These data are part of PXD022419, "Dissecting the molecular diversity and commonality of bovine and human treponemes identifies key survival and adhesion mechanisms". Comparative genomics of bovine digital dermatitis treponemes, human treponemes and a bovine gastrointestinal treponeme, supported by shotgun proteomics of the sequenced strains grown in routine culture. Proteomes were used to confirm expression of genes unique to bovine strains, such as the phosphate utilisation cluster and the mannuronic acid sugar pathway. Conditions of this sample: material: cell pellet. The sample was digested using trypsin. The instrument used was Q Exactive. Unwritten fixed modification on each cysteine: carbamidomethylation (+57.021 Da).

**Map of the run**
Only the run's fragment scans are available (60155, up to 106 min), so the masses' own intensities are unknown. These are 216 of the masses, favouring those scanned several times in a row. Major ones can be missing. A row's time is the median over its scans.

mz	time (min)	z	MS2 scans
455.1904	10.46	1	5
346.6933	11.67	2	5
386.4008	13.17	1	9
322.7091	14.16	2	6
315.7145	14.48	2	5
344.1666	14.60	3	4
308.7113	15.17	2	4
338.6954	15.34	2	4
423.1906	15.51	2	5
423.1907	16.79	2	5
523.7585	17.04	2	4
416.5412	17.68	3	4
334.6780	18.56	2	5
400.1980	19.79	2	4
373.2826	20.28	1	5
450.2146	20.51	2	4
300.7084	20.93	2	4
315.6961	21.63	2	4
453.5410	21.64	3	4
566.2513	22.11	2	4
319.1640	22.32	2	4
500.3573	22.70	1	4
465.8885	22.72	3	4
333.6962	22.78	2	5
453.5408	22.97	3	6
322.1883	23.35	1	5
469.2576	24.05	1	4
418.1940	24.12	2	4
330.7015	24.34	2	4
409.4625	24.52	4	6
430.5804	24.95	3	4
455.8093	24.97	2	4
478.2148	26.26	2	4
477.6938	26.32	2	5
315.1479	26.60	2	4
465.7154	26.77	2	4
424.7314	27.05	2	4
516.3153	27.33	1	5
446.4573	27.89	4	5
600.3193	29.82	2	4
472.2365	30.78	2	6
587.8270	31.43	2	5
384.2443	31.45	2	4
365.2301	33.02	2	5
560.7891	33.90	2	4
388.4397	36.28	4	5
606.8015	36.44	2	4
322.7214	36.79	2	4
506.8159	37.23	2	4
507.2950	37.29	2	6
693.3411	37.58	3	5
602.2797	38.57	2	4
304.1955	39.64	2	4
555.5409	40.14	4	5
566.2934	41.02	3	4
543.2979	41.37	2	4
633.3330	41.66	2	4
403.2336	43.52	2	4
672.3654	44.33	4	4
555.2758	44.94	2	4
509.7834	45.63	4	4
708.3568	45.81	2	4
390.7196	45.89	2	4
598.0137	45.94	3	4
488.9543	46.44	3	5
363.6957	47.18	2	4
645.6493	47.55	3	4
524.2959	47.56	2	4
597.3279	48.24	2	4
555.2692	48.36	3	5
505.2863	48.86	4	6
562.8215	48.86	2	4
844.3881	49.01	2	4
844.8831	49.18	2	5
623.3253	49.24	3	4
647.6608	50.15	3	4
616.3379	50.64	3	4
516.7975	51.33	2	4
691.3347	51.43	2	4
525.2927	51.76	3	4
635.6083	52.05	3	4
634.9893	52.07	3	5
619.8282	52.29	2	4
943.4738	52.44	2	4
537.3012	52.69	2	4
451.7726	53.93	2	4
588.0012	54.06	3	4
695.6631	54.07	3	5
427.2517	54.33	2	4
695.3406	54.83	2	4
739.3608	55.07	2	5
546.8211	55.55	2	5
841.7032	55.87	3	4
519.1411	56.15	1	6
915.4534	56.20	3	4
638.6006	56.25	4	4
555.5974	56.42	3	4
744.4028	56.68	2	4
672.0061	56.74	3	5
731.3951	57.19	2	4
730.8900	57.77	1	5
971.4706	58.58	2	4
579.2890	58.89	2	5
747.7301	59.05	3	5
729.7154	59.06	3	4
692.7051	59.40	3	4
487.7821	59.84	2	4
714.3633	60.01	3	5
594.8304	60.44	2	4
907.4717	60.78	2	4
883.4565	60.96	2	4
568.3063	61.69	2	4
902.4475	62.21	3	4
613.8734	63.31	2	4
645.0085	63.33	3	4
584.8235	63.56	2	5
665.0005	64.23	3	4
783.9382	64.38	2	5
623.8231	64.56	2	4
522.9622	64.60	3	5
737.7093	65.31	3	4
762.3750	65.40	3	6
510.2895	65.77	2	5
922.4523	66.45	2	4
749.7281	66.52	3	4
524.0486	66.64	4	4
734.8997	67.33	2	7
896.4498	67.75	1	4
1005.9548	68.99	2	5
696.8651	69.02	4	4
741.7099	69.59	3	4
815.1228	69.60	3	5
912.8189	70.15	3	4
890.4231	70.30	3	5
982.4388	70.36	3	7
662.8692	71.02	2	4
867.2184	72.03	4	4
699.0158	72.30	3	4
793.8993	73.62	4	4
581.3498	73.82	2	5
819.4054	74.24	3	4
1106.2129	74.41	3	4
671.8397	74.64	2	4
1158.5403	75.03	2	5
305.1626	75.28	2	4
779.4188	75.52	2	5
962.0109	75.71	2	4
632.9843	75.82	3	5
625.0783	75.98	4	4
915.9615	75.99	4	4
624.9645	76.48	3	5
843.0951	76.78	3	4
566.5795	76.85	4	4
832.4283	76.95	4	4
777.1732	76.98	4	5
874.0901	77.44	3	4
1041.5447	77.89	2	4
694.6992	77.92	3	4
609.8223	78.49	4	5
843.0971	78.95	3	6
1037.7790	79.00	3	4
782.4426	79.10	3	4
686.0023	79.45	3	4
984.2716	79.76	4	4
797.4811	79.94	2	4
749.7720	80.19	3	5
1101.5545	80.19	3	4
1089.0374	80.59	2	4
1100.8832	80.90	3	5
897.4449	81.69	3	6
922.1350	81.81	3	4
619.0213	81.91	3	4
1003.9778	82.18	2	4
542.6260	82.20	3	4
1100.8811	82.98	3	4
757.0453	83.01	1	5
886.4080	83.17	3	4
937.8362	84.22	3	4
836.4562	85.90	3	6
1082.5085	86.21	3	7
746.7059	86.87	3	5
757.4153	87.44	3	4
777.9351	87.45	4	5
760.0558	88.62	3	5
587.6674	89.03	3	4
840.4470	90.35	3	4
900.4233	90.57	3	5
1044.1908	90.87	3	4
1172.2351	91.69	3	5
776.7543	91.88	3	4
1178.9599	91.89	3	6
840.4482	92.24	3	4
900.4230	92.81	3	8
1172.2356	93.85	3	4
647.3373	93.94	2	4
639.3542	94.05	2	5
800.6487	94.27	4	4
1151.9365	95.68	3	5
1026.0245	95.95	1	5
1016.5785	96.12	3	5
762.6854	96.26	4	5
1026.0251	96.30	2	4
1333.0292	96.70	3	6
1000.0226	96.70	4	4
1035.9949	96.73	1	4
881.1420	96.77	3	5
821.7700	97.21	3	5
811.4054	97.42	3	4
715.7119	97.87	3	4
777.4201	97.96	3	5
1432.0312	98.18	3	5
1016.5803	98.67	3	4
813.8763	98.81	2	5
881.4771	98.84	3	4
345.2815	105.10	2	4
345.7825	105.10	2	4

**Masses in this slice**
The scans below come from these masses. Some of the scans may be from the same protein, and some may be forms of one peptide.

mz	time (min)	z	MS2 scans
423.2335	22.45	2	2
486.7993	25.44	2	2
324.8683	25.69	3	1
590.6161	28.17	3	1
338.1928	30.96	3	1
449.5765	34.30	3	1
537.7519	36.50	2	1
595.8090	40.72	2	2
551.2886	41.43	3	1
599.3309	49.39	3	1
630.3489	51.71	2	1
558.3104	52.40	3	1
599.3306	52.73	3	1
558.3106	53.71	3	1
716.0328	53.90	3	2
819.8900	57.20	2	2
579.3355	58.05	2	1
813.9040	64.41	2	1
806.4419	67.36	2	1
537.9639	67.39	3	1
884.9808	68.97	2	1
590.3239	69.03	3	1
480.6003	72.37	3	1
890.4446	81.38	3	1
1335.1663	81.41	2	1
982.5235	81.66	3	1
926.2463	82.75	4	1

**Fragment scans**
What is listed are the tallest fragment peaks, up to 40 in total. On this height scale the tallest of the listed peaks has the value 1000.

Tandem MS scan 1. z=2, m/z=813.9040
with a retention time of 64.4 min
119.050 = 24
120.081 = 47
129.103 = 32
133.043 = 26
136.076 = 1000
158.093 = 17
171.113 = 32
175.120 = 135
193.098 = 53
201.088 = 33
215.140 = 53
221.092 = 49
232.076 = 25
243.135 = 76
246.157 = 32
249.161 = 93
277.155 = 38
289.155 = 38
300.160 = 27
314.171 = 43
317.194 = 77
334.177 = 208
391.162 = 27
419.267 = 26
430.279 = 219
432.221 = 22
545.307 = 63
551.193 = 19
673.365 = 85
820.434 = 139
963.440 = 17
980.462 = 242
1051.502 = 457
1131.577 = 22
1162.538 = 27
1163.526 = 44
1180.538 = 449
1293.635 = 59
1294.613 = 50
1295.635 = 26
Marked peaks: y1 +R at 175.12; y2 +A at 246.16; y3 +A at 317.19; y4 +I at 430.28; y5 +D at 545.31; y6 +Q at 673.37; y7 +F at 820.43; y8 +C at 980.46; y9 +A at 1051.50; y10 +E at 1180.54; y11 +L at 1293.64; b2 +LG at 171.11; b3 +Y at 334.18; y1-NH3 at 158.09; y8-NH3 at 963.44; y10-H2O at 1162.54; y10-NH3 at 1163.53; internal-GY-CO at 193.10; internal-EA at 201.09; internal-LE-CO at 215.14; internal-GY at 221.09; internal-AC at 232.08; internal-LE at 243.14; internal-YL-CO at 249.16; internal-YL at 277.16; internal-LEA at 314.17; internal-FQD at 391.16; internal-CFQD at 551.19; immonium F at 120.08; immonium C(cam) at 133.04; immonium Y at 136.08
Best match: LGYLEACFQDIAAR, high, 99%

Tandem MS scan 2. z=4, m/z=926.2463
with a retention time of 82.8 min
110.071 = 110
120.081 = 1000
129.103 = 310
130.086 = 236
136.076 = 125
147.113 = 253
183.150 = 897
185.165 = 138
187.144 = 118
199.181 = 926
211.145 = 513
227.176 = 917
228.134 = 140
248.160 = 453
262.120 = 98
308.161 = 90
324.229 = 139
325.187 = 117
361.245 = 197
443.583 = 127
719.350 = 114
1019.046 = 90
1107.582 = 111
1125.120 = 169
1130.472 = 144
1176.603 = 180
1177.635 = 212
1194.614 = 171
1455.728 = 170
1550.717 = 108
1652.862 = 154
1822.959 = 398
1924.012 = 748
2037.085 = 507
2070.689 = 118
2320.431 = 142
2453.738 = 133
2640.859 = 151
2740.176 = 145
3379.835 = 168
Marked peaks: y1 +K at 147.11; y2 +T at 248.16; y3 +L at 361.25; y10 at 1177.64; y14 at 1652.86; y16 +GI at 1822.96; y17 +T at 1924.01; y18 +I at 2037.09; y18++ at 1019.05; b2 +IL at 227.18; b11 at 1107.58; b12 +S at 1194.61; b14 +FN at 1455.73; y1-H2O at 129.10; y1-NH3 at 130.09; b12-H2O at 1176.60; b14-H2O++ at 719.35; a2 at 199.18; internal-PI-CO at 183.15; internal-PI at 211.15; internal-IN at 228.13; internal-FN at 262.12; internal-PII at 324.23; internal-NPI at 325.19; immonium H at 110.07; immonium F at 120.08
Best match: ILVGGISHESNSFNPIITGINDFVVFRGEEVLTK, fairly high, 90%

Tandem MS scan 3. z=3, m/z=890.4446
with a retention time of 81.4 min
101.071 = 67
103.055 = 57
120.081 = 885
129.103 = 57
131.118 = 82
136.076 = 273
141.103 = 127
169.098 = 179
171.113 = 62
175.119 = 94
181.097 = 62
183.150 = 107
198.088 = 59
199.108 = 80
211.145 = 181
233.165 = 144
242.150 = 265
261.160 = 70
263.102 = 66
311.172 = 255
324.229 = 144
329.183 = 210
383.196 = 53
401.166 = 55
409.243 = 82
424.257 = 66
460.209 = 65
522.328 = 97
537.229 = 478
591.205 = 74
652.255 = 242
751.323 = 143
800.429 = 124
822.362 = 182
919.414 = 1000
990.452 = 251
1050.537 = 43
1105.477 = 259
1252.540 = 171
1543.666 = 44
Marked peaks: y1 +R at 175.12; y4 +ACM at 537.23; y5 +D at 652.26; y6 +V at 751.32; y7 +A at 822.36; y8 +P at 919.41; y8++ at 460.21; y9 +A at 990.45; y10 +D at 1105.48; y11 +F at 1252.54; y14 +SGF at 1543.67; b2 +IQ at 242.15; b3 +S at 329.18; b3-H2O at 311.17; b4-H2O at 424.26; internal-AP-CO at 141.10; internal-AP at 169.10; internal-AV at 171.11; internal-PT-H2O at 181.10; internal-LP-CO at 183.15; internal-PT at 199.11; internal-LP at 211.15; internal-FD at 263.10; internal-PLL at 324.23; internal-PAVD at 383.20; internal-LPTP at 409.24; internal-PTPLL at 522.33; immonium Q at 101.07; immonium F at 120.08; immonium Y at 136.08
Best match: IQSLPTPLLYSGFFDAPAVDACMR, high, 99%

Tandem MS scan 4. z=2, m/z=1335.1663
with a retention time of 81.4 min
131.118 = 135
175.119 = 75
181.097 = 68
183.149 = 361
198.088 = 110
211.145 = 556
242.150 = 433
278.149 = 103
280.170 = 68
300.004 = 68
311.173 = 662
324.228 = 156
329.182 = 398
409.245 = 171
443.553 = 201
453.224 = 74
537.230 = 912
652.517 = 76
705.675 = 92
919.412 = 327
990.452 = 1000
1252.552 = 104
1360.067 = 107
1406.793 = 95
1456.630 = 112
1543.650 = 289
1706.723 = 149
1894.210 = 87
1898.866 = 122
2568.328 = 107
The same neutral mass as scan 3, in a different charge state and at about the same time. The peaks in common include that scan's b2, b3, y1, y4, y8, y9, y11 and y14.
Marked peaks: y1 +R at 175.12; y4 +ACM at 537.23; y8 at 919.41; y9 +A at 990.45; y11 +FD at 1252.55; y13 +GF at 1456.63; y14 +S at 1543.65; y15 +Y at 1706.72; b2 +IQ at 242.15; b3 +S at 329.18; b3-H2O at 311.17; internal-LP-CO at 183.15; internal-LP at 211.15; internal-PLL at 324.23; internal-LPTP at 409.25
Best match: IQSLPTPLLYSGFFDAPAVDACMR, fairly high, 90%

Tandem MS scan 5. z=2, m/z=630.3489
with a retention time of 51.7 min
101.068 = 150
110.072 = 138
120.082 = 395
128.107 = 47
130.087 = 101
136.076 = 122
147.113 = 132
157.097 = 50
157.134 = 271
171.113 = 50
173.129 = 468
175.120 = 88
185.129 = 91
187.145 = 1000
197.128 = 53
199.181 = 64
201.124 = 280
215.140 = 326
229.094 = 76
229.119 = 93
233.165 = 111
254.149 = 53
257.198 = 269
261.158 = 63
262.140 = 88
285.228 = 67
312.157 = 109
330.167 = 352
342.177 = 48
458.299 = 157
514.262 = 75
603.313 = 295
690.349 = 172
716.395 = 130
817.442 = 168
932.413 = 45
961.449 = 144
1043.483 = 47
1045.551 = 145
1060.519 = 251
Marked peaks: y1 +K at 147.11; y2 +D at 262.14; y6 at 603.31; y7 +I at 716.40; y8 +T at 817.44; y10 +DI at 1045.55; b2 +TL at 215.14; b3 +D at 330.17; y1-NH3 at 130.09; b2-H2O at 197.13; b3-H2O at 312.16; a2 at 187.15; internal-IG at 171.11; internal-LD-CO at 201.12; internal-GGN at 229.09; internal-LD at 229.12; internal-IGGN at 342.18
Best match: TLDITIGGNLDK, high, 99%

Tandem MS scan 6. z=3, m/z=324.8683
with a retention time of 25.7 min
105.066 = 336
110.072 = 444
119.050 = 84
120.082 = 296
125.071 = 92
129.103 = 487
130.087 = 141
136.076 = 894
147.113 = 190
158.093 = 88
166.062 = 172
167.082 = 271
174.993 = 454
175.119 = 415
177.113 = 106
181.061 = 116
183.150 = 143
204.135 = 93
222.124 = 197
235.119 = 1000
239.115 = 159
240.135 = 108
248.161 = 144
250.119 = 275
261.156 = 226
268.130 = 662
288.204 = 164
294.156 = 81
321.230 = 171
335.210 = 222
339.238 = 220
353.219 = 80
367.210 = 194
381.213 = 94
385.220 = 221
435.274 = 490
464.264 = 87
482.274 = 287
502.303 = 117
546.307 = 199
Marked peaks: y1 +K at 147.11; y2 +N at 261.16; b3 +KPI at 339.24; b4 +Y at 502.30; y1-H2O at 129.10; y1-NH3 at 130.09; b2-NH3++ at 105.07; b3-H2O at 321.23; immonium Y at 136.08
Best match: KPIYPLNK, high, 99%

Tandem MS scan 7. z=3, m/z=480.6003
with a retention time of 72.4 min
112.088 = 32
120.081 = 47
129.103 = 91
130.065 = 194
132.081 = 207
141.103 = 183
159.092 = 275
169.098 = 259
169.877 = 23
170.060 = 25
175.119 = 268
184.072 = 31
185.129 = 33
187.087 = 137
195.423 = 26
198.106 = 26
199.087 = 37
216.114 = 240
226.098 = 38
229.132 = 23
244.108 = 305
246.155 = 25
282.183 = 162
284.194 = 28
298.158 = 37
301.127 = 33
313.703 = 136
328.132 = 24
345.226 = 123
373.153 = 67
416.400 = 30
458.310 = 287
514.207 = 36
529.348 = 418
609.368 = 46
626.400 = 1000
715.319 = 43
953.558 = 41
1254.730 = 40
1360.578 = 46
Marked peaks: y1 +R at 175.12; y2 +A at 246.16; y3 +V at 345.23; y4 +L at 458.31; y5 +A at 529.35; y6 +P at 626.40; y6++ at 313.70; b2 +GW at 244.11; b3 +G at 301.13; b6 +WEV at 715.32; y2-NH3 at 229.13; y6-NH3 at 609.37; b2-H2O at 226.10; a2 at 216.11; internal-PA-CO at 141.10; internal-PA at 169.10; internal-AL at 185.13; internal-PAL at 282.18; internal-GWE at 373.15; immonium R-NH3 at 112.09; immonium W at 159.09
Best match: GWGWEVVPALVAR, high, 99%

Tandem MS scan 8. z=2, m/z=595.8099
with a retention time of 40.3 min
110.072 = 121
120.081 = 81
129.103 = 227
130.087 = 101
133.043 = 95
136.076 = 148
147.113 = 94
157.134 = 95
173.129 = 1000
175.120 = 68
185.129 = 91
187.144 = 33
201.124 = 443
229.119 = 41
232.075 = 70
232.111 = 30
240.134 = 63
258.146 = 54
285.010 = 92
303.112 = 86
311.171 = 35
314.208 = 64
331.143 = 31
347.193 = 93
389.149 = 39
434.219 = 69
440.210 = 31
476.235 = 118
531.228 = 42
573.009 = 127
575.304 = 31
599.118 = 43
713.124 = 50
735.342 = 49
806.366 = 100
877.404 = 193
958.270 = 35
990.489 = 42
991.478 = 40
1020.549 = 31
Marked peaks: y1 +K at 147.11; y3 +AE at 347.19; y4 +E at 476.24; y5 +V at 575.30; y6 +C at 735.34; y7 +A at 806.37; y8 +A at 877.40; y9 +L at 990.49; b2 +SL at 201.12; b3 +L at 314.21; y1-H2O at 129.10; y1-NH3 at 130.09; y2-H2O at 258.15; a2 at 173.13; internal-LA-CO at 157.13; internal-LA at 185.13; internal-VE at 229.12; internal-AC at 232.08; internal-AAC at 303.11; internal-ACV at 331.14; internal-CVE at 389.15; immonium C(cam) at 133.04
Best match: SLLAACVEAEK, high, 99%

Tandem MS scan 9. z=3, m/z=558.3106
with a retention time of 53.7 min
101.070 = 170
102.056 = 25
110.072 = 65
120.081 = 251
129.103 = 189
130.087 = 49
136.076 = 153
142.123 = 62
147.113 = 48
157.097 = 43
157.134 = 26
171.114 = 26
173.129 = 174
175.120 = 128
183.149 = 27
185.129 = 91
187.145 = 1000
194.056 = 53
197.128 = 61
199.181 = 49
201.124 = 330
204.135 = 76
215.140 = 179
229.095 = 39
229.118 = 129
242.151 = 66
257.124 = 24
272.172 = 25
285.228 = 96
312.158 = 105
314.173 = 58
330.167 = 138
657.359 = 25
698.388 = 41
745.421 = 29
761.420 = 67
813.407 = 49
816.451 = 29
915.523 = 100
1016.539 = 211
Against scan 5, the neutral mass is about 413.23 Da heavier. Shared peaks include that scan's b2, b3 and y1. Shifted by that mass: scan 5's y6 to 1016.54 (y10 here).
Marked peaks: y1 +K at 147.11; y2 +G at 204.14; y10 at 1016.54; b2 +TL at 215.14; b3 +D at 330.17; y1-H2O at 129.10; y1-NH3 at 130.09; y6-H2O at 657.36; b2-H2O at 197.13; b3-H2O at 312.16; a2 at 187.15; internal-IG at 171.11; internal-LD-CO at 201.12; internal-GGN at 229.10; internal-LD at 229.12
Best match: TLDITIGGNLDKIN(+0.98)GK, medium, 80%; else something else, very low, 20%

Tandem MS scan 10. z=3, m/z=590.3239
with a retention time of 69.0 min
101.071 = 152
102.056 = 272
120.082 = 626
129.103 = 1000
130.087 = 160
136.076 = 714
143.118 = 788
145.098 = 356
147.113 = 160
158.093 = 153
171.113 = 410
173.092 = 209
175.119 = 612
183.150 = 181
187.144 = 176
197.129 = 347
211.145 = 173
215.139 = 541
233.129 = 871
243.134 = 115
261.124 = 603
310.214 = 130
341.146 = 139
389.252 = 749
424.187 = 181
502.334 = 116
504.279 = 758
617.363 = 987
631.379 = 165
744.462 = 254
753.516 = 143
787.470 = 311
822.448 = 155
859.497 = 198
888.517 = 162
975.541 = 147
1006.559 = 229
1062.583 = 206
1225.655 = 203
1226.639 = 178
Marked peaks: y1 +R at 175.12; y3 +TL at 389.25; y4 +D at 504.28; y5 +I at 617.36; y7 +GI at 787.47; y8 +T at 888.52; y9 +S at 975.54; y10 +S at 1062.58; y11 +Y at 1225.66; b2 +GL at 171.11; y1-NH3 at 158.09; a2 at 143.12; internal-LP-CO at 183.15; internal-TL-CO at 187.14; internal-TL-H2O at 197.13; internal-LP at 211.15; internal-TL at 215.14; internal-PY-CO at 233.13; internal-PY at 261.12; internal-PYY at 424.19; immonium Y at 136.08
Best match: GLLPYYSSTGIIDTLR, high, 99%
Likely co-fragmented peptide: TAFDIETLLR/2 at m/z 589.83, with b2 at 173.09; y4 at 502.33; y5 at 631.38; y6 at 744.46; y7 at 859.50; y8 at 1006.56

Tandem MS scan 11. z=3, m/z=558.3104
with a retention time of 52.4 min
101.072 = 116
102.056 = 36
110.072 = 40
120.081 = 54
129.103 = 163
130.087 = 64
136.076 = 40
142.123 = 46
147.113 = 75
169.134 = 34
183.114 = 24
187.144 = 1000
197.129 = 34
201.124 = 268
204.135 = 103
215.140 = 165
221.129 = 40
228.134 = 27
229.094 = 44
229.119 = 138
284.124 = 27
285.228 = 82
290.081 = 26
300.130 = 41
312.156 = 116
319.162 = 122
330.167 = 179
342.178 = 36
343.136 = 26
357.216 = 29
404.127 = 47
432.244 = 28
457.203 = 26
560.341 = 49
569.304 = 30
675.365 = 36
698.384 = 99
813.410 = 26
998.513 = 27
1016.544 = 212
Against scan 5, the neutral mass is about 413.23 Da heavier. The peaks in common include that scan's b2, b3 and y1. Shifted by that mass: scan 5's y2 to 675.37 (y6 here), y6 to 1016.54 (y10 here).
Marked peaks: y1 +K at 147.11; y2 +G at 204.14; y3 +N(+0.98) at 319.16; y4 +I at 432.24; y5 +K at 560.34; y6 +D at 675.37; y10 at 1016.54; b2 +TL at 215.14; b3 +D at 330.17; y1-H2O at 129.10; y1-NH3 at 130.09; b2-H2O at 197.13; b3-H2O at 312.16; a2 at 187.14; internal-LD-CO at 201.12; internal-NL at 228.13; internal-GGN at 229.09; internal-LD at 229.12; internal-IGGN at 342.18; internal-LDK at 357.22
Best match: TLDITIGGNLDKIN(+0.98)GK, high, 99%

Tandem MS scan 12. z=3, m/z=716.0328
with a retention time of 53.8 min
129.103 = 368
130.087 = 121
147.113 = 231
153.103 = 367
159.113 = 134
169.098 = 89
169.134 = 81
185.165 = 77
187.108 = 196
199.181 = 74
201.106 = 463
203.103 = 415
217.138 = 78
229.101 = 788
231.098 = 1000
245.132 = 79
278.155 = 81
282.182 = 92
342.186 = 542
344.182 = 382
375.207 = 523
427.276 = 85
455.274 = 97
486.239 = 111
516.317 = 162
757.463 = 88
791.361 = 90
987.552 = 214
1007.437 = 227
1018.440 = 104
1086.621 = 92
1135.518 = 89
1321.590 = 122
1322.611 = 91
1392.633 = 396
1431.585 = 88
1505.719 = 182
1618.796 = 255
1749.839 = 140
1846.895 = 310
Marked peaks: y1 +K at 147.11; y2 +M at 278.16; y3 +P at 375.21; y7 at 791.36; y9 +SE at 1007.44; y12 +GEK at 1321.59; y13 +A at 1392.63; y14 +I at 1505.72; y15 +L at 1618.80; y16 +M at 1749.84; y17 +P at 1846.90; b2 +VS at 187.11; y1-H2O at 129.10; y1-NH3 at 130.09; y4-H2O at 486.24; b2-H2O at 169.10; b3-H2O at 282.18; a2 at 159.11; internal-IPM at 342.19
Best match: VSIPMLIAGEKSESAEEPMK, high, 99%
Likely co-fragmented peptide: TELVTELQGLQAK/2 at m/z 715.40, with b2 at 231.10; b3 at 344.18; y5 at 516.32; y7 at 757.46; y9 at 987.55; y10 at 1086.62

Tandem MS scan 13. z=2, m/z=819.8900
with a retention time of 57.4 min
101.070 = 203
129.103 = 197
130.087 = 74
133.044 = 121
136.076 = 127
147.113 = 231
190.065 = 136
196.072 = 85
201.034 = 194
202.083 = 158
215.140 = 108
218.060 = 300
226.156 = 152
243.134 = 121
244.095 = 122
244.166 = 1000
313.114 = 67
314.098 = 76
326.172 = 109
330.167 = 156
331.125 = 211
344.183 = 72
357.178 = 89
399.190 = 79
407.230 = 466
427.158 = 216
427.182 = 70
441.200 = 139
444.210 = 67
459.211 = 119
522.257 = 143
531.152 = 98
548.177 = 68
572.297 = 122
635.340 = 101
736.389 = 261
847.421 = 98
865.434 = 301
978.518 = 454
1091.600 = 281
Marked peaks: y1 +K at 147.11; y2 +P at 244.17; y3 +Y at 407.23; y4 +D at 522.26; y5 +L at 635.34; y6 +T at 736.39; y7 +E at 865.43; y8 +L at 978.52; y9 +L at 1091.60; b2 +GC at 218.06; b5 +SNE at 548.18; y1-H2O at 129.10; y1-NH3 at 130.09; y2-H2O at 226.16; y7-H2O at 847.42; b5-NH3 at 531.15; a2 at 190.07; internal-SN at 202.08; internal-TL at 215.14; internal-EL at 243.13; internal-NE at 244.10; internal-SNE-H2O at 313.11; internal-LET-H2O at 326.17; internal-TLD at 330.17; internal-SNE at 331.13; internal-LET at 344.18; internal-NEL at 357.18; internal-SNEL at 444.21; internal-ETLD at 459.21; immonium C(cam) at 133.04; immonium Y at 136.08
Best match: GCSNELLETLDYPK, high, 99%

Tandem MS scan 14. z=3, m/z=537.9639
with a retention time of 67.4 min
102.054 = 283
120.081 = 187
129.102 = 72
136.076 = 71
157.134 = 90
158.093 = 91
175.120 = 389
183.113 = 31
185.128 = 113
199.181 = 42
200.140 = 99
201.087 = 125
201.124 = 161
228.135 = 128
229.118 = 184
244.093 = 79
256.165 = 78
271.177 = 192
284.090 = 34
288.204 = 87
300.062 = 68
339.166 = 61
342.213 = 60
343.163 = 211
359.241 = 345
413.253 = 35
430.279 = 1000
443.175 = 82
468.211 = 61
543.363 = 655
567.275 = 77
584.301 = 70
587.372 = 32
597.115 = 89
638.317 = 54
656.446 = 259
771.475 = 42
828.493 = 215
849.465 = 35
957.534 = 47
Marked peaks: y1 +R at 175.12; y2 +I at 288.20; y3 +A at 359.24; y4 +A at 430.28; y5 +L at 543.36; y6 +L at 656.45; y7 +D at 771.48; y8 +G at 828.49; y9 +E at 957.53; b2 +VE at 229.12; b3 +N at 343.16; b6 +LGA at 584.30; y1-NH3 at 158.09; y2-NH3 at 271.18; y3-NH3 at 342.21; y4-NH3 at 413.25; b6-NH3 at 567.28; b7-NH3 at 638.32; a2 at 201.12; internal-LA-CO at 157.13; internal-LA at 185.13; internal-NL-CO at 200.14; internal-AE at 201.09; internal-NL at 228.14; internal-EN at 244.09; internal-LAA at 256.17; immonium E at 102.05
Best match: VENLGAAEGDLLAAIR, high, 99%

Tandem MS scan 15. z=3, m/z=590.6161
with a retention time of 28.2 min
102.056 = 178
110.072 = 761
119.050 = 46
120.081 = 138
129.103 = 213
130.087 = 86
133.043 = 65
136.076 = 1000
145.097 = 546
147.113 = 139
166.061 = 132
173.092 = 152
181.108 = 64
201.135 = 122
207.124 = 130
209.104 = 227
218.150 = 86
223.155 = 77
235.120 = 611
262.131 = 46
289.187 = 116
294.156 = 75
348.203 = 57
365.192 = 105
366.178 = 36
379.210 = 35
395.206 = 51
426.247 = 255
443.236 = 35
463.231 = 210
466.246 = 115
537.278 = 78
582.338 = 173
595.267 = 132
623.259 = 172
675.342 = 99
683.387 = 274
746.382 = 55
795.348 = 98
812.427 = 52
Marked peaks: y1 +K at 147.11; y2 +A at 218.15; y3 +A at 289.19; y3++ at 145.10; y4 +H at 426.25; y6 +GV at 582.34; y7 +T at 683.39; y8 +E at 812.43; b2 +TA at 173.09; b7 at 795.35; b11++ at 623.26; y1-H2O at 129.10; y1-NH3 at 130.09; internal-HA-CO at 181.11; internal-PH-CO at 207.12; internal-HA at 209.10; internal-PH at 235.12; internal-GVH at 294.16; internal-PHI at 348.20; internal-GVHA at 365.19; internal-HID at 366.18; internal-VHAA at 379.21; internal-TGVH at 395.21; internal-PHID at 463.23; immonium E at 102.06; immonium H at 110.07; immonium C(cam) at 133.04; immonium Y at 136.08
Best match: TAPHIDCYETGVHAAK, high, 99%

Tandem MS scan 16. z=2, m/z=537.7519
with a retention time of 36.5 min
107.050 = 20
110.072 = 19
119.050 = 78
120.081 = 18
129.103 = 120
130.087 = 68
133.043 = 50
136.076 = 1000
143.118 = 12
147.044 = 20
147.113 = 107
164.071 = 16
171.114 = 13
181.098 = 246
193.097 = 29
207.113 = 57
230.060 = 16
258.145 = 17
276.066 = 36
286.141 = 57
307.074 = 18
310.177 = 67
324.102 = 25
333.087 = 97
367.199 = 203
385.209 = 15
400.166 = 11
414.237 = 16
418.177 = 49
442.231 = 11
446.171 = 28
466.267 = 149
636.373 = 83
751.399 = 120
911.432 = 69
Marked peaks: y1 +K at 147.11; y2 +Y at 310.18; y3 +G at 367.20; y4 +V at 466.27; y6 +GI at 636.37; y7 +D at 751.40; y8 +C at 911.43; b2 +YC at 324.10; y1-H2O at 129.10; y1-NH3 at 130.09; internal-GI-CO at 143.12; internal-GI at 171.11; internal-CD at 276.07; internal-DGI at 286.14; internal-CDG at 333.09; internal-DGIV at 385.21; internal-CDGI at 446.17; immonium C(cam) at 133.04; immonium Y at 136.08
Best match: YCDGIVGYK, high, 99%

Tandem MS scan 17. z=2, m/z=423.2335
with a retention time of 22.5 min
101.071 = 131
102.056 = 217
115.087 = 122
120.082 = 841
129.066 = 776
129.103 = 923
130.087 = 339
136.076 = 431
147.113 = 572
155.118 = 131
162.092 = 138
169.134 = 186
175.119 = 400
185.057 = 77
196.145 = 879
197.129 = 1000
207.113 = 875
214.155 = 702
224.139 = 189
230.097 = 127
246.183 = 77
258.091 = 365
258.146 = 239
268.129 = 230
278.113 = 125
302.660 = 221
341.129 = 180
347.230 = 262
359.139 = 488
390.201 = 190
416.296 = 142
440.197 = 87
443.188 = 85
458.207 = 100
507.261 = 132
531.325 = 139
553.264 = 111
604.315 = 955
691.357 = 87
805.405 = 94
Marked peaks: y1 +K at 147.11; y2 +V at 246.18; y3 +T at 347.23; y4 +C at 507.26; y5 +P at 604.32; y5++ at 302.66; y1-H2O at 129.10; y1-NH3 at 130.09; b2-H2O at 224.14; a1 at 101.07; a2 at 214.16; internal-PCT-H2O at 341.13; internal-PCT at 359.14; internal-PCTV at 458.21
Best match: QIPCTVK, high, 99%
Likely co-fragmented peptide: SFDNNCDLKR/3 at m/z 423.53, with y1 at 175.12; y3 at 416.30; y4 at 531.33; y5 at 691.36; y6 at 805.41

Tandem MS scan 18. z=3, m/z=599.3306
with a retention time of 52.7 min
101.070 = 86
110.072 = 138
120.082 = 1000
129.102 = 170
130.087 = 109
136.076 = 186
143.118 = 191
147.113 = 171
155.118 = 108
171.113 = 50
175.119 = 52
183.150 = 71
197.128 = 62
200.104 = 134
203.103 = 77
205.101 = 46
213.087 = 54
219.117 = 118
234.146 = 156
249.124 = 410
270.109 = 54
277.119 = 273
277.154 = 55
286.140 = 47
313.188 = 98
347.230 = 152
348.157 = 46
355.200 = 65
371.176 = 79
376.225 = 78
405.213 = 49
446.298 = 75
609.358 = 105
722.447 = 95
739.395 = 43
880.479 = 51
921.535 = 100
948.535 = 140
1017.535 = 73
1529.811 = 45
Marked peaks: y1 +K at 147.11; y3 +SL at 347.23; y6++ +LYQ at 376.23; y7 +E at 880.48; y8 +H at 1017.54; b2 +AV at 171.11; y1-H2O at 129.10; y1-NH3 at 130.09; a2 at 143.12; internal-LYQ at 405.21; immonium Q at 101.07; immonium H at 110.07; immonium Y at 136.08
Best match: AVPNGLVQHELYQSLK, fairly high, 90%
Likely co-fragmented peptide: FEAQIYVLSK/2 at m/z 599.33, with y2 at 234.15; b2 at 277.12; b3 at 348.16; y4 at 446.30; y5 at 609.36; y6 at 722.45

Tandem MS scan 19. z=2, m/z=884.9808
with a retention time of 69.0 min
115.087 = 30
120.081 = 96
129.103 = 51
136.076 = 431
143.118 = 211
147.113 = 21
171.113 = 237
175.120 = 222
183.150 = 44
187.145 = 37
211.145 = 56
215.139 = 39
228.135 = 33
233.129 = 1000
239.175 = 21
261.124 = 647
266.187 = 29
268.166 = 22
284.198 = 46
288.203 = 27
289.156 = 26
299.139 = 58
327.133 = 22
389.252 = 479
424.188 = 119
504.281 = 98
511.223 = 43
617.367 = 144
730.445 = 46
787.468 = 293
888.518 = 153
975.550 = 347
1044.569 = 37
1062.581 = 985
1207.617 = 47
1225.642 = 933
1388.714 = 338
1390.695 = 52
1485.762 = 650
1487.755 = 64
The same neutral mass as scan 10, in a different charge state and at about the same time. Recurring here: that scan's y3, y4, y5, y7, y8, y9, y10 and y11.
Marked peaks: y1 +R at 175.12; y2 +L at 288.20; y3 +T at 389.25; y4 +D at 504.28; y5 +I at 617.37; y6 +I at 730.45; y7 +G at 787.47; y8 +T at 888.52; y9 +S at 975.55; y10 +S at 1062.58; y11 +Y at 1225.64; y12 +Y at 1388.71; y13 +P at 1485.76; b2 +GL at 171.11; b3 +L at 284.20; y10-H2O at 1044.57; b3-H2O at 266.19; a2 at 143.12; internal-LP-CO at 183.15; internal-TL-CO at 187.15; internal-LP at 211.15; internal-TL at 215.14; internal-PY-CO at 233.13; internal-PY at 261.12; internal-YY-CO at 299.14; internal-YY at 327.13; internal-PYY at 424.19; internal-PYYS at 511.22; immonium Y at 136.08
Best match: GLLPYYSSTGIIDTLR, high, 99%

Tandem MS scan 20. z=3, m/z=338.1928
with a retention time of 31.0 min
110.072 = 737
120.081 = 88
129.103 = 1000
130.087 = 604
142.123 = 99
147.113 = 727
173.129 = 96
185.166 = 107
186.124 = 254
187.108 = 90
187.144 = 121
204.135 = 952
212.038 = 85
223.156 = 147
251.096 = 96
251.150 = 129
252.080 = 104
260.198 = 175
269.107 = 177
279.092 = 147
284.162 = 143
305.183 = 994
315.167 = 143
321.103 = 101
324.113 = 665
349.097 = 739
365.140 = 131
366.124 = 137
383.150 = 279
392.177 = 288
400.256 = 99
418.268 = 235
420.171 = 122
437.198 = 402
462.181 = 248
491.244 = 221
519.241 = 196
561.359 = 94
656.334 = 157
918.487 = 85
Marked peaks: y1 +K at 147.11; y2 +G at 204.14; y3 +T at 305.18; y4 +L at 418.27; b3 +NMH at 383.15; y1-H2O at 129.10; y1-NH3 at 130.09; y2-H2O at 186.12; y2-NH3 at 187.11; y4-H2O at 400.26; b3-H2O at 365.14; b3-NH3 at 366.12; internal-HI-CO at 223.16; internal-HI at 251.15; internal-MH at 269.11; immonium H at 110.07
Best match: NMHIVLTGK, high, 99%

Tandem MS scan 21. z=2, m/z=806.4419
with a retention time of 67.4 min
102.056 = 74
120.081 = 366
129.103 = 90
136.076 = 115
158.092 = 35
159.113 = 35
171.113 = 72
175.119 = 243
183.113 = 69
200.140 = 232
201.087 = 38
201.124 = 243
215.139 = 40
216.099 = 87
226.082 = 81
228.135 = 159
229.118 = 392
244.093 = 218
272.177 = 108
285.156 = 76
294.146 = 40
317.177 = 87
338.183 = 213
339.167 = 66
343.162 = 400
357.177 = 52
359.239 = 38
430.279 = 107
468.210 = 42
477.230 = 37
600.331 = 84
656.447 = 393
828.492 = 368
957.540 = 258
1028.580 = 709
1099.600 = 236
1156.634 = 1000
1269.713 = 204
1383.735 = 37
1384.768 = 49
The same neutral mass as scan 14, at another charge and at about the same time. Shared peaks include scan 14's b2, b3, y1, y3, y4, y6, y8 and y9.
Marked peaks: y1 +R at 175.12; y3 +AI at 359.24; y4 +A at 430.28; y6 +LL at 656.45; y8 +GD at 828.49; y9 +E at 957.54; y10 +A at 1028.58; y11 +A at 1099.60; y12 +G at 1156.63; y13 +L at 1269.71; b2 +VE at 229.12; b3 +N at 343.16; y1-NH3 at 158.09; a2 at 201.12; internal-LG at 171.11; internal-NL-CO at 200.14; internal-AE at 201.09; internal-EN-CO at 216.10; internal-EN-H2O at 226.08; internal-NL at 228.14; internal-EN at 244.09; internal-NLG at 285.16; internal-ENL-H2O at 339.17; internal-ENL at 357.18; immonium E at 102.06
Best match: VENLGAAEGDLLAAIR, high, 99%

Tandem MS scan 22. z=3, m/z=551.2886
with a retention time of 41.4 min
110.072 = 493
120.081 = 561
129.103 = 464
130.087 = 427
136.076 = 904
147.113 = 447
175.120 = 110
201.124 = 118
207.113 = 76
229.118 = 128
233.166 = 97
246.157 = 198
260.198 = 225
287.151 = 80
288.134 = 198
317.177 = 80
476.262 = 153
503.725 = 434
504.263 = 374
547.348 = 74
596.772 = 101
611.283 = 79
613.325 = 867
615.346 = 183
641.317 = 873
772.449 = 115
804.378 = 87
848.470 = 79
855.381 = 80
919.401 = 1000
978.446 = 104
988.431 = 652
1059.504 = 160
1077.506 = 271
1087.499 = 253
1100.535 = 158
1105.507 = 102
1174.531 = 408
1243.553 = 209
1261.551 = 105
Marked peaks: y1 +K at 147.11; y2 +L at 260.20; y5 +SSI at 547.35; y8 +DSV at 848.47; b4 at 504.26; b5 +H at 641.32; b6 +Y at 804.38; b7 +D at 919.40; b8++ +S at 503.73; b9 +V at 1105.51; b10++ +S at 596.77; y1-H2O at 129.10; y1-NH3 at 130.09; b2-NH3 at 287.15; b8-H2O at 988.43; b9-H2O at 1087.50; b10-H2O at 1174.53; b11-H2O at 1261.55; a4 at 476.26; a5 at 613.33; a9 at 1077.51; internal-SI at 201.12; immonium H at 110.07; immonium F at 120.08; immonium Y at 136.08
Best match: FRAEHYDSVSSILK, high, 99%

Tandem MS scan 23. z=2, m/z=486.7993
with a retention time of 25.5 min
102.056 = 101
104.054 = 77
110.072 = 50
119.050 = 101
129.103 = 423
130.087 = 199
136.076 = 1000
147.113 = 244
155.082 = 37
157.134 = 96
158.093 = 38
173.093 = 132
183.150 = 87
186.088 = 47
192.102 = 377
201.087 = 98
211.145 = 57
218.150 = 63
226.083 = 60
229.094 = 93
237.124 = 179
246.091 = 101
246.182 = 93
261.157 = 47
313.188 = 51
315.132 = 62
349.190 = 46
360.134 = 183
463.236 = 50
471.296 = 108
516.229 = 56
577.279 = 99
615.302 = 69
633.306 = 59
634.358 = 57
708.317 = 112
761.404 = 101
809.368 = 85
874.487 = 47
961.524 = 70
Marked peaks: y1 +K at 147.11; y2 +N at 261.16; y4 +PL at 471.30; y5 +Y at 634.36; y1-H2O at 129.10; y1-NH3 at 130.09; immonium Y at 136.08
Best match: KPIYPLNK, high, 98%
Likely co-fragmented peptide: YTMNNMAK/2 at m/z 486.72, with y2 at 218.15; y3 at 349.19; y4 at 463.24; y5 at 577.28; y6 at 708.32; y7 at 809.37

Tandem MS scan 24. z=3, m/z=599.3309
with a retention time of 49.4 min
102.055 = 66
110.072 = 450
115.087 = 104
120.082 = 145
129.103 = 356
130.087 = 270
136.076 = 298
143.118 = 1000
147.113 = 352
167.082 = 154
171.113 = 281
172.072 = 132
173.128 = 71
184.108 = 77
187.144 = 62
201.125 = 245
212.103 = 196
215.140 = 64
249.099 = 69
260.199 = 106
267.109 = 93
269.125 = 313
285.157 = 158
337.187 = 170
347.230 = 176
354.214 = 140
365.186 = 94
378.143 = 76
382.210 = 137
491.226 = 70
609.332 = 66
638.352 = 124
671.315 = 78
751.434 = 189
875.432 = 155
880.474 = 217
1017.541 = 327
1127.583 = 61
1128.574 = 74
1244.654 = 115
Same precursor as scan 18, but 3 min earlier. Recurring here: that scan's b2, y1, y3, y7 and y8.
Marked peaks: y1 +K at 147.11; y2 +L at 260.20; y3 +S at 347.23; y5 +YQ at 638.35; y6 +L at 751.43; y7 +E at 880.47; y8 +H at 1017.54; b2 +AV at 171.11; b4 +PN at 382.21; y1-H2O at 129.10; y1-NH3 at 130.09; y9-H2O at 1127.58; y9-NH3 at 1128.57; b4-NH3 at 365.19; a2 at 143.12; a4 at 354.21; internal-NG at 172.07; internal-SL-CO at 173.13; internal-PN-CO at 184.11; internal-SL at 201.13; internal-PN at 212.10; internal-HE-H2O at 249.10; internal-HE at 267.11; internal-PNG at 269.13; internal-NGL at 285.16; immonium E at 102.06; immonium H at 110.07; immonium Y at 136.08
Best match: AVPNGLVQHELYQSLK, high, 99%

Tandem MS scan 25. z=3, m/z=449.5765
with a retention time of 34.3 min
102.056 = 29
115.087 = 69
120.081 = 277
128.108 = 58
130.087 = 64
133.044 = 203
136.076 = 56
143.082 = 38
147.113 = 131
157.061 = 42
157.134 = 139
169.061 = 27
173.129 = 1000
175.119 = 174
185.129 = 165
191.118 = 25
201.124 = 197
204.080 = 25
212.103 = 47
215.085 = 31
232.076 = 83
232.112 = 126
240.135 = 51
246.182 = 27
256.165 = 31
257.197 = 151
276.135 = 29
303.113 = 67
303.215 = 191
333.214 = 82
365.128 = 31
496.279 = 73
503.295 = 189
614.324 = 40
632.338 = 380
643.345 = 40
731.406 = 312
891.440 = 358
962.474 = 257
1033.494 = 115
Compared with scan 8, the neutral mass is about 156.10 Da heavier. Recurring here: that scan's b2. Moved by the same mass: scan 8's y1 to 303.22 (y2 here), y3 to 503.30 (y4 here), y4 to 632.34 (y5 here), y5 to 731.41 (y6 here), y6 to 891.44 (y7 here).
Marked peaks: y1 +R at 175.12; y2 +K at 303.22; y4 +AE at 503.30; y5 +E at 632.34; y6 +V at 731.41; y7 +C at 891.44; y8 +A at 962.47; b2 +SL at 201.12; y5-H2O at 614.32; a2 at 173.13; internal-AA-CO at 115.09; internal-AA at 143.08; internal-LA-CO at 157.13; internal-LA at 185.13; internal-AC-CO at 204.08; internal-AC at 232.08; internal-LAA at 256.17; internal-AAC at 303.11; immonium E at 102.06; immonium C(cam) at 133.04
Best match: SLLAACVEAEKR, high, 99%

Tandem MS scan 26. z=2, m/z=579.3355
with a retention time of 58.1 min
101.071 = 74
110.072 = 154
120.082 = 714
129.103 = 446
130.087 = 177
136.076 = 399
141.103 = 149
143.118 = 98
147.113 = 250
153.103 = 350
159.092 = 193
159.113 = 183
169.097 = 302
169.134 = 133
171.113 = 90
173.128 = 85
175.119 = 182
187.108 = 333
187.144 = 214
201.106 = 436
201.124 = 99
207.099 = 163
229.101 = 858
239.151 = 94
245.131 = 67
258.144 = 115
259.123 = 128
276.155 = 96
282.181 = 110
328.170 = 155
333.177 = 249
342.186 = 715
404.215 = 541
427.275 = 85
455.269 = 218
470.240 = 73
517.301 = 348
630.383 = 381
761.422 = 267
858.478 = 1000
Relative to scan 12, the neutral mass is about 988.42 Da lighter. The peaks in common include that scan's b2 and y1. Moved by the same mass: scan 12's y12 to 333.18 (y3 here), y13 to 404.22 (y4 here), y14 to 517.30 (y5 here), y15 to 630.38 (y6 here), y16 to 761.42 (y7 here).
Marked peaks: y1 +K at 147.11; y2 +E at 276.16; y3 +G at 333.18; y4 +A at 404.22; y5 +I at 517.30; y6 +L at 630.38; y7 +M at 761.42; y8 +P at 858.48; b2 +VS at 187.11; y1-H2O at 129.10; y1-NH3 at 130.09; y2-H2O at 258.14; b2-H2O at 169.10; b3-H2O at 282.18; a2 at 159.11; internal-SI-CO at 173.13; internal-PM-CO at 201.11; internal-SI at 201.12; internal-PM at 229.10; internal-ML at 245.13; internal-IPM at 342.19; internal-IPML at 455.27
Best match: VSIPMLIAGEK, high, 99%

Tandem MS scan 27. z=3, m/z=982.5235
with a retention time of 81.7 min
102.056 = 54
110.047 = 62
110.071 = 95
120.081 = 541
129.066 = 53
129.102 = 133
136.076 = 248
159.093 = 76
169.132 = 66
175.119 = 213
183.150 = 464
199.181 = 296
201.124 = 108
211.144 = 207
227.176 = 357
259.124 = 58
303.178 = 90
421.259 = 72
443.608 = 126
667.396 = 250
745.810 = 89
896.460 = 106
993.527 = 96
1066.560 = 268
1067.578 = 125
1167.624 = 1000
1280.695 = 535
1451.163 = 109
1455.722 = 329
Compared with scan 2, this peptide measures about 756.41 Da lighter. The peaks in common include scan 2's b2 and b14. Shifted by that mass: scan 2's y14 to 896.46 (y7 here), y16 to 1066.56 (y9 here), y17 to 1167.62 (y10 here), y18 to 1280.70 (y11 here).
Marked peaks: y1 +R at 175.12; y3 +VF at 421.26; y5 +FV at 667.40; y7 +ND at 896.46; y9 +GI at 1066.56; y10 +T at 1167.62; y11 +I at 1280.70; b2 +IL at 227.18; b10 at 993.53; b14 at 1455.72; a2 at 199.18; internal-PI-CO at 183.15; internal-IS at 201.12; internal-PI at 211.14; immonium E at 102.06; immonium H at 110.07; immonium F at 120.08
Best match: ILVGGISHESNSFNPIITGINDFVVFR, fairly high, 90%

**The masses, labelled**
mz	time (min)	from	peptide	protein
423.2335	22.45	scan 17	QIPCTVK	MlrC domain protein (A0A0B7GYH3)
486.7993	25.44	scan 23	KPIYPLNK	MlrC domain protein (A0A0B7GYH3)
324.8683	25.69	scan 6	KPIYPLNK	MlrC domain protein (A0A0B7GYH3)
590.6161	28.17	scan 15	TAPHIDCYETGVHAAK	MlrC domain protein (A0A0B7GYH3)
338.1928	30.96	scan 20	NMHIVLTGK	MlrC domain protein (A0A0B7GYH3)
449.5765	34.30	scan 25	SLLAACVEAEKR	MlrC domain protein (A0A0B7GYH3)
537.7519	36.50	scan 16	YCDGIVGYK	MlrC domain protein (A0A0B7GYH3)
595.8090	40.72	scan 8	SLLAACVEAEK	MlrC domain protein (A0A0B7GYH3)
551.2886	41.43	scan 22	FRAEHYDSVSSILK	MlrC domain protein (A0A0B7GYH3)
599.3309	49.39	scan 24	AVPNGLVQHELYQSLK	MlrC domain protein (A0A0B7GYH3)
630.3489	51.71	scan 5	TLDITIGGNLDK	MlrC domain protein (A0A0B7GYH3)
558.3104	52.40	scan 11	TLDITIGGNLDKIN(+0.98)GK	MlrC domain protein (A0A0B7GYH3)
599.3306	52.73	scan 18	AVPNGLVQHELYQSLK	MlrC domain protein (A0A0B7GYH3)
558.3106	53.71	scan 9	TLDITIGGNLDKIN(+0.98)GK (uncertain)	MlrC domain protein (A0A0B7GYH3), if the peptide is right
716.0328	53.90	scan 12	VSIPMLIAGEKSESAEEPMK	MlrC domain protein (A0A0B7GYH3)
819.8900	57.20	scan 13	GCSNELLETLDYPK	MlrC domain protein (A0A0B7GYH3)
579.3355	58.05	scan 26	VSIPMLIAGEK	MlrC domain protein (A0A0B7GYH3)
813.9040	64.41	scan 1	LGYLEACFQDIAAR	MlrC domain protein (A0A0B7GYH3)
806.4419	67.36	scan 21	VENLGAAEGDLLAAIR	MlrC domain protein (A0A0B7GYH3)
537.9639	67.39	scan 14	VENLGAAEGDLLAAIR	MlrC domain protein (A0A0B7GYH3)
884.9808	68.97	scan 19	GLLPYYSSTGIIDTLR	MlrC domain protein (A0A0B7GYH3)
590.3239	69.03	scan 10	GLLPYYSSTGIIDTLR	MlrC domain protein (A0A0B7GYH3)
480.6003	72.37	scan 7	GWGWEVVPALVAR	MlrC domain protein (A0A0B7GYH3)
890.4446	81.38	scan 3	IQSLPTPLLYSGFFDAPAVDACMR	MlrC domain protein (A0A0B7GYH3)
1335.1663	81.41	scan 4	IQSLPTPLLYSGFFDAPAVDACMR	MlrC domain protein (A0A0B7GYH3)
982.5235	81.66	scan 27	ILVGGISHESNSFNPIITGINDFVVFR	MlrC domain protein (A0A0B7GYH3)
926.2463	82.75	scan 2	ILVGGISHESNSFNPIITGINDFVVFRGEEVLTK	MlrC domain protein (A0A0B7GYH3)

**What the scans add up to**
- Scans 1, 2, 3, 4, 5, 6, 7, 8, 10, 11, 12, 13, 14, 15, 16, 17, 18, 19, 20, 21, 22, 23, 24, 25, 26 and 27: 21 peptides of MlrC domain protein (TPHV1_200006, A0A0B7GYH3, Treponema phagedenis). These scans cover residues 3-81, 110-125, 150-174, 191-222, 277-290, 334-357, 363-385, 407-415, 442-455, 463-476 and 479-486 of its 492 residues. Scan 9 may belong here too.